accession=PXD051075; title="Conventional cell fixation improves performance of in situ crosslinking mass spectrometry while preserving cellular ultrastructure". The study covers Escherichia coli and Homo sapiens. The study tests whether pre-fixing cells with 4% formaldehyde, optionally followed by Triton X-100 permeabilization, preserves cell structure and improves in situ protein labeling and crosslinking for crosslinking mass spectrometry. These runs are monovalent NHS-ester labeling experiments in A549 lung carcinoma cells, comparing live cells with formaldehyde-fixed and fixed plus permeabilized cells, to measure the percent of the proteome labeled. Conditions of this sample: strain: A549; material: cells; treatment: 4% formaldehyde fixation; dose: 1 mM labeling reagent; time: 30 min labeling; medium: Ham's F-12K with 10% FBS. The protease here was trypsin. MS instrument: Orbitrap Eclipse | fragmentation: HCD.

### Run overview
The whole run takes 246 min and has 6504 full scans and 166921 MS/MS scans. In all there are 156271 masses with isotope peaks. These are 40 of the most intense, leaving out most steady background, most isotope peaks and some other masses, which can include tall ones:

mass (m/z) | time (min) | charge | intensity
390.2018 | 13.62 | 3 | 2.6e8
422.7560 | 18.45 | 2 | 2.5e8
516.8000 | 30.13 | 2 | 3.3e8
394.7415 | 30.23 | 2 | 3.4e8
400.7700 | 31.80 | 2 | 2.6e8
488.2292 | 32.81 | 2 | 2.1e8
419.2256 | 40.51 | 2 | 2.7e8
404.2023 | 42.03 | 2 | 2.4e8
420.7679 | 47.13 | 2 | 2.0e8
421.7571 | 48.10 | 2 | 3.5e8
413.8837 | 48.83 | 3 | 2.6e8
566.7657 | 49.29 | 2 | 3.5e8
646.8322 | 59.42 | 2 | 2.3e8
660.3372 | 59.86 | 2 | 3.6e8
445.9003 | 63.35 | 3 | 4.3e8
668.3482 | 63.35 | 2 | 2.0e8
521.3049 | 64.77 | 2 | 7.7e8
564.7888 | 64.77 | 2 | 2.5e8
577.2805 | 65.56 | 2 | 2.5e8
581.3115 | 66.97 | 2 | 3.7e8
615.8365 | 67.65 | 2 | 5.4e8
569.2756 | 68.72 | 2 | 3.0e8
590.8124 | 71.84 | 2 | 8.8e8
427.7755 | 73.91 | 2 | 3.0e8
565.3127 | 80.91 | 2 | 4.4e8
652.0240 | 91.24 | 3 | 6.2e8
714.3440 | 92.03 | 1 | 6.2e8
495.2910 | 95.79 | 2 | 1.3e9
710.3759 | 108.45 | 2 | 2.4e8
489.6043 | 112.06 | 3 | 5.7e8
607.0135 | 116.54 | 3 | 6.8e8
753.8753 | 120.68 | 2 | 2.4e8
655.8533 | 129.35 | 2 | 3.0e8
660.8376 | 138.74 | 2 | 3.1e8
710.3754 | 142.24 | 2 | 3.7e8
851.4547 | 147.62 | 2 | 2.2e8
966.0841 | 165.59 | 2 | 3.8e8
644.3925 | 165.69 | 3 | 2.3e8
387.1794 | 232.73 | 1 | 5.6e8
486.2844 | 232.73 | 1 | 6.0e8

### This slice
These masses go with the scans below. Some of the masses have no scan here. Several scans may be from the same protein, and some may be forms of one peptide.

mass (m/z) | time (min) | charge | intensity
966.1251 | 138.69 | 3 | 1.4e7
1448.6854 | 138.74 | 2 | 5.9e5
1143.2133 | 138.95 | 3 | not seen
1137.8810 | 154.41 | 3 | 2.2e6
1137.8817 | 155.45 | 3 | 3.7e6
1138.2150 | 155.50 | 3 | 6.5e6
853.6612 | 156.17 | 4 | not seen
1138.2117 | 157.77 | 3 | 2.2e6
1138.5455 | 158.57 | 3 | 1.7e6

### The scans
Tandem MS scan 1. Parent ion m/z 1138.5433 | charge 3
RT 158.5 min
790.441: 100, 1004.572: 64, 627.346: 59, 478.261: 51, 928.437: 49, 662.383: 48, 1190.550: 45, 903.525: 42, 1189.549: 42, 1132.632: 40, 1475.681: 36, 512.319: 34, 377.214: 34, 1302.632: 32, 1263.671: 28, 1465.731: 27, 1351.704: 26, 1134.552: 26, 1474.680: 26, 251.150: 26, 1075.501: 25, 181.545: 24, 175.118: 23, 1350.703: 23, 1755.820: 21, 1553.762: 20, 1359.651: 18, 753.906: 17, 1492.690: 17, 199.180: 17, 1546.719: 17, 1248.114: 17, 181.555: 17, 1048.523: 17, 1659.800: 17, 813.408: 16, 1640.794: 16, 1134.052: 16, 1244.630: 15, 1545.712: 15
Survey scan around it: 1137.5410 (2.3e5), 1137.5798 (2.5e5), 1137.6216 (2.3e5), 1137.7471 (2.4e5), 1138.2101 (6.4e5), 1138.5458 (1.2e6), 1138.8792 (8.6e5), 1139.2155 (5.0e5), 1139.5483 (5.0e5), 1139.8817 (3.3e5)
Identified fragments: {"y1": 175.118, "y3": 377.214, "y4": 478.261, "b4": 512.319, "b5": 627.346, "b7": 813.408, "b8": 928.437, "b9": 1075.501, "b10": 1189.549, "b10 iso1": 1190.550, "b11": 1302.632, "b12": 1359.651, "b13": 1474.680, "b13 iso1": 1475.681, "b14": 1545.712, "b14 iso1": 1546.719, "y13": 1553.762, "y14": 1640.794, "y15": 1755.820}
Peptide call: RLLEDGEDFNLGDALDSSNSM[Oxidation]QTIQK[Acetyl]TTTR
Match probability: 0.35
Other possibilities: -

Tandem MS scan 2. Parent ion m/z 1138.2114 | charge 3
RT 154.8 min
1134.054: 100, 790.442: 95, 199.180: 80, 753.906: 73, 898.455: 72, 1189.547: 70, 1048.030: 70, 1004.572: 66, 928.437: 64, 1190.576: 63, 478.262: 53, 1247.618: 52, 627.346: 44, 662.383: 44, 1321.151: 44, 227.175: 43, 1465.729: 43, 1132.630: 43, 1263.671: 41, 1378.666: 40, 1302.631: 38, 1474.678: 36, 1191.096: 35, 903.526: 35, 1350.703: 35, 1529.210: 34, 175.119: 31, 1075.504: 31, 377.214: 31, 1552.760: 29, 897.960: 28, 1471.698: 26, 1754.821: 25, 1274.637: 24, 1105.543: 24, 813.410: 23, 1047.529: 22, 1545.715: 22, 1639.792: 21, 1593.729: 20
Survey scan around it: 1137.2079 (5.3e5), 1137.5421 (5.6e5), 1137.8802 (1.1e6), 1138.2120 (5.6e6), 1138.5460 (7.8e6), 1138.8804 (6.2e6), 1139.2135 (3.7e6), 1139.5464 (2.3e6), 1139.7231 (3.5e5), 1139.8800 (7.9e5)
Identified fragments: {"y1": 175.119, "y3": 377.214, "y4": 478.262, "b5": 627.346, "b7": 813.410, "b8": 928.437, "b9": 1075.504, "b10": 1189.547, "a11": 1274.637, "b11": 1302.631, "y12": 1465.729, "b13": 1474.678, "b14": 1545.715, "y13": 1552.760, "y14": 1639.792, "y15": 1754.821}
Peptide call: RLLEDGEDFNLGDALDSSNSMQTIQK[Carbamidomethyl]TTTR
Match probability: 0.55
Other possibilities: RLLEDGEDFNLGDALDSSNSM[Carbamidomethyl]QTIQKTTTR [0.10]

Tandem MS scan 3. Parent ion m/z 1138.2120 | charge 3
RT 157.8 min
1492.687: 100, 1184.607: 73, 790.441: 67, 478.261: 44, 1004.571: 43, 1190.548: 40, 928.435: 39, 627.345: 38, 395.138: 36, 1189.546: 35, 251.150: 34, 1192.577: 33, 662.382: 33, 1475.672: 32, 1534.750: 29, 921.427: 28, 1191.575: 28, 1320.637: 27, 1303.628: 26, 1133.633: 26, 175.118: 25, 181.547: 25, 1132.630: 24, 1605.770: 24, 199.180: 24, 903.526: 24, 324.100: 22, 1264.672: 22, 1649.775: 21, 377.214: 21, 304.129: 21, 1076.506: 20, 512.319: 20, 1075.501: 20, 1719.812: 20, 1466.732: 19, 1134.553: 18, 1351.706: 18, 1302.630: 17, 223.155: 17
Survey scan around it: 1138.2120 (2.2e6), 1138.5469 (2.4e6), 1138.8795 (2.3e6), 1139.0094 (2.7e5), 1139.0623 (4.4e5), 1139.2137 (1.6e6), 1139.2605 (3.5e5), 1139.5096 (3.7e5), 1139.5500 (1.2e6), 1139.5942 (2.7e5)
Identified fragments: {"y1": 175.118, "y3": 377.214, "y4": 478.261, "b4": 512.319, "b5": 627.345, "b8": 928.435, "b9": 1075.501, "b9 iso1": 1076.506, "y9": 1133.633, "b10": 1189.546, "b10 iso1": 1190.548, "y10": 1264.672, "b11": 1302.630, "b11 iso1": 1303.628, "y11": 1351.706, "y13-H2O": 1534.750}
Peptide call: RLLEDGEDFNLGDALDSSNSMQTIQK[Carbamidomethyl]TTTR
Match probability: 0.35
Other possibilities: -

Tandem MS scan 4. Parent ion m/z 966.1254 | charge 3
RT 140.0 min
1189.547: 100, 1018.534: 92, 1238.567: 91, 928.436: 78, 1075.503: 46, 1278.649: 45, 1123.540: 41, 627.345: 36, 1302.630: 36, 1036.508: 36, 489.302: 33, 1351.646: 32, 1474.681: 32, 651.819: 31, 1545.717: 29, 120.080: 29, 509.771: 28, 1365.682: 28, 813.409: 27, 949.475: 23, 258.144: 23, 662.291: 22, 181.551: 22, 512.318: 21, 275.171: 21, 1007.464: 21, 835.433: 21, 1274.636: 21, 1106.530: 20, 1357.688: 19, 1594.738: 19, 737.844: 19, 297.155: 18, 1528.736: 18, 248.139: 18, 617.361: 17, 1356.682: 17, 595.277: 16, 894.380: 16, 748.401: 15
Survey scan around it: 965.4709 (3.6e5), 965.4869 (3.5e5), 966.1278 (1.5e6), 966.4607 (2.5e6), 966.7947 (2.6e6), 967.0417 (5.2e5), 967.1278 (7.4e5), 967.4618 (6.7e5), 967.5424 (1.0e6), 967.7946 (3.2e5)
Identified fragments: {"F immonium": 120.080, "y2-NH3": 258.144, "y2": 275.171, "y4": 489.302, "b4": 512.318, "b10^2": 595.277, "y5": 617.361, "b5": 627.345, "b11^2": 651.819, "b13^2": 737.844, "y6": 748.401, "b7": 813.409, "y7": 835.433, "b8": 928.436, "y8": 949.475, "y9": 1036.508, "b9": 1075.503, "y10": 1123.540, "b10": 1189.547, "y11": 1238.567, "a11": 1274.636, "b11": 1302.630, "y12": 1351.646, "b13": 1474.681, "b14": 1545.717, "y15": 1594.738}
Peptide call: RLLEDGEDFNLGDALDSSNSMQTIQK
Match probability: 0.99
Other possibilities: -

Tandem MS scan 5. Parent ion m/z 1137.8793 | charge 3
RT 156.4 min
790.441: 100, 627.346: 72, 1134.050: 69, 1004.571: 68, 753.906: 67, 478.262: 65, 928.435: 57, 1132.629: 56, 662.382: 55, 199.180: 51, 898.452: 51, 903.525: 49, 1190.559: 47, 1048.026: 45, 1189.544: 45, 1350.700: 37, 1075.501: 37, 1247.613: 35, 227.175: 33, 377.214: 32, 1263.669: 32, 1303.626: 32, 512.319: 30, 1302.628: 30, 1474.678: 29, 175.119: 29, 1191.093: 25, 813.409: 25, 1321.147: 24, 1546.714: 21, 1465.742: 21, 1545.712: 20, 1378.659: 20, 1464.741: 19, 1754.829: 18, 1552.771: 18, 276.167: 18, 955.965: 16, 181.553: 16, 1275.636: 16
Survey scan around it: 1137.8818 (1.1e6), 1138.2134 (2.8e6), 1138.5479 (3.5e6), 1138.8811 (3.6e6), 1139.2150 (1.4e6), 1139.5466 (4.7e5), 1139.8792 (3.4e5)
Relative to scan 4, the neutral mass is about 515.26 Da heavier. Shared peaks include that scan's b5, b7, b8, b9, b10, b11, b13 and b14. Shifted by that mass: that scan's y2 to 790.441 (y6 here), y4 to 1004.571 (y8 here), y5 to 1132.629 (y9 here), y6 to 1263.669 (y10 here), y7 to 1350.700 (y11 here).
Identified fragments: {"y1": 175.119, "internal LL-CO": 199.180, "internal LL": 227.175, "y2": 276.167, "y3": 377.214, "y4": 478.262, "b4": 512.319, "b5": 627.346, "y5": 662.382, "y6": 790.441, "b7": 813.409, "y7": 903.525, "b8": 928.435, "y8": 1004.571, "b9": 1075.501, "y9": 1132.629, "b10": 1189.544, "y10": 1263.669, "b11": 1302.628, "b11 iso1": 1303.626, "y11": 1350.700, "y12": 1464.741, "y12 iso1": 1465.742, "b13": 1474.678, "b14": 1545.712, "b14 iso1": 1546.714}
Peptide call: RLLEDGEDFNLGDALDSSNSMQTIQK[Propionyl]TTTR
Match probability: 0.90
Other possibilities: -

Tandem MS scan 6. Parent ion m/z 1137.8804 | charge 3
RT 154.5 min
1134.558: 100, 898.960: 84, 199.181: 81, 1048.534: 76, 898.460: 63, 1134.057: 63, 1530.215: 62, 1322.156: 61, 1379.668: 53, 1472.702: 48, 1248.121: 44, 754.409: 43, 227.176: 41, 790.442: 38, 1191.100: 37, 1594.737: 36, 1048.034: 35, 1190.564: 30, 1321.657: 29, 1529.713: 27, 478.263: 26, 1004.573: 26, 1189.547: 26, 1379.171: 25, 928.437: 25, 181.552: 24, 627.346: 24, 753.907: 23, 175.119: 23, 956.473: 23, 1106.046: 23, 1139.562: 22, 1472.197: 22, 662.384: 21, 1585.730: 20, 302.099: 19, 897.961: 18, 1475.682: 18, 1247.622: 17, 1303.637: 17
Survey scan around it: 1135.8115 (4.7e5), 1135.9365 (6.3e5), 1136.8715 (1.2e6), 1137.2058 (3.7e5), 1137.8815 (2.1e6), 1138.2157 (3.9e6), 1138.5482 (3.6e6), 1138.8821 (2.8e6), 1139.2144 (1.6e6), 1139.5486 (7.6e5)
Identified fragments: {"y1": 175.119, "y4": 478.263, "b5": 627.346, "y5": 662.384, "y6": 790.442, "b8": 928.437, "y8": 1004.573, "b10": 1189.547}
Peptide call: RLLEDGEDFNLGDALDSSNSMQTIQK[Propionyl]TTTR
Match probability: 0.40
Other possibilities: -

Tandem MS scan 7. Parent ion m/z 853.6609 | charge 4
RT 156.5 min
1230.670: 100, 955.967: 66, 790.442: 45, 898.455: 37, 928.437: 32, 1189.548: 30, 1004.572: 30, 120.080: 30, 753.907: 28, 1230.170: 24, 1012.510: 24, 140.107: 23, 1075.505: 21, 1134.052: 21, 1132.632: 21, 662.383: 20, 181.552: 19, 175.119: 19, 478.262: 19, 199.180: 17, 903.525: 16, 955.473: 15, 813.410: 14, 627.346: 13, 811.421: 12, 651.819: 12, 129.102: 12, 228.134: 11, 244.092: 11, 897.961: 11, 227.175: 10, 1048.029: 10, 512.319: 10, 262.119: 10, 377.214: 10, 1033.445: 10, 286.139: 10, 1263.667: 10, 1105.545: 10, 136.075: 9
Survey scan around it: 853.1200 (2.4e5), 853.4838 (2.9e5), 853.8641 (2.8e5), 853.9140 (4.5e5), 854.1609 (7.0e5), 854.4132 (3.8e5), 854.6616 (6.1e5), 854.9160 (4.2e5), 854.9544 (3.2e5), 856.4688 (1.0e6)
The same neutral mass as scan 5, at another charge and at about the same time. Recurring here: scan 5's y3, y4, y5, y6, y7, y8, y9 and y10.
Identified fragments: {"F immonium": 120.080, "y1": 175.119, "internal LL-CO": 199.180, "internal LL": 227.175, "internal NL": 228.134, "internal GDA": 244.092, "internal FN": 262.119, "internal LGD": 286.139, "y3": 377.214, "y4": 478.262, "b4": 512.319, "b5": 627.346, "b11^2": 651.819, "y5": 662.383, "y6": 790.442, "b7": 813.410, "y7": 903.525, "b8": 928.437, "y8": 1004.572, "b9": 1075.505, "y9": 1132.632, "b10": 1189.548, "y10": 1263.667}
Peptide call: RLLEDGEDFNLGDALDSSNSMQTIQK[Propionyl]TTTR
Match probability: 0.90
Other possibilities: -

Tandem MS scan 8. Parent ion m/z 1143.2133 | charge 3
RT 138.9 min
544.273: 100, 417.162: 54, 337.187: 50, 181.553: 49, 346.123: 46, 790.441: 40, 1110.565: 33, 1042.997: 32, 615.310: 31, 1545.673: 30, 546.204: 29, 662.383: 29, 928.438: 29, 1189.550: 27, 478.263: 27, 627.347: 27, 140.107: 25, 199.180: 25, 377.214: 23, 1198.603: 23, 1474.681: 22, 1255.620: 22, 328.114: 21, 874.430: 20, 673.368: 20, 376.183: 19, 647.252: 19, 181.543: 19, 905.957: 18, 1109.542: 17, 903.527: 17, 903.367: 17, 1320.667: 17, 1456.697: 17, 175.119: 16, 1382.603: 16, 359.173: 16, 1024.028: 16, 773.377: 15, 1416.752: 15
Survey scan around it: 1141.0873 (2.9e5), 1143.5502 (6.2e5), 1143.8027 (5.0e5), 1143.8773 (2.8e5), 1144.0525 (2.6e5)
Identified fragments: {"y1": 175.119, "y3": 377.214, "y4": 478.263, "b5": 627.347, "y5": 662.383, "y6": 790.441, "y7": 903.527, "b8": 928.438, "b10": 1189.550, "y12-CH4SO": 1416.752, "b13": 1474.681}
Peptide call: RLLEDGEDFNLGDALDSSNSM[Oxidation]QTIQK[Propionyl]TTTR
Match probability: 0.40
Other possibilities: -

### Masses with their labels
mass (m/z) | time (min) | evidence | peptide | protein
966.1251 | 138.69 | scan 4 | RLLEDGEDFNLGDALDSSNSMQTIQK | KRT18 (or a close relative)
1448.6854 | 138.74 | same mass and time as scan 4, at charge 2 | RLLEDGEDFNLGDALDSSNSMQTIQK | KRT18 (or a close relative)
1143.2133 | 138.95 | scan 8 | RLLEDGEDFNLGDALDSSNSM[Oxidation]QTIQK[Propionyl]TTTR (only a guess) | KRT18 (or a close relative), if the peptide is right
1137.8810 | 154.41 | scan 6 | RLLEDGEDFNLGDALDSSNSMQTIQK[Propionyl]TTTR (only a guess) | KRT18 (or a close relative), if the peptide is right
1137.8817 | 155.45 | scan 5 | RLLEDGEDFNLGDALDSSNSMQTIQK[Propionyl]TTTR | KRT18 (or a close relative)
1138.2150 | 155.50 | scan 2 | RLLEDGEDFNLGDALDSSNSMQTIQK[Carbamidomethyl]TTTR (uncertain) | KRT18 (or a close relative), if the peptide is right
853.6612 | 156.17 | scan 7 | RLLEDGEDFNLGDALDSSNSMQTIQK[Propionyl]TTTR | KRT18 (or a close relative)
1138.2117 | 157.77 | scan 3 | RLLEDGEDFNLGDALDSSNSMQTIQK[Carbamidomethyl]TTTR (only a guess) | KRT18 (or a close relative), if the peptide is right
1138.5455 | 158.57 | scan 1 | RLLEDGEDFNLGDALDSSNSM[Oxidation]QTIQK[Acetyl]TTTR (only a guess) | KRT18 (or a close relative), if the peptide is right

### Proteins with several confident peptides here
- Scans 4, 5 and 7: 2 peptides of Keratin, type I cytoskeletal 18 (KRT18, P05783). These scans cover residues 382-411 of its 430 residues. Scans 1, 2, 3, 6 and 8 may belong here too.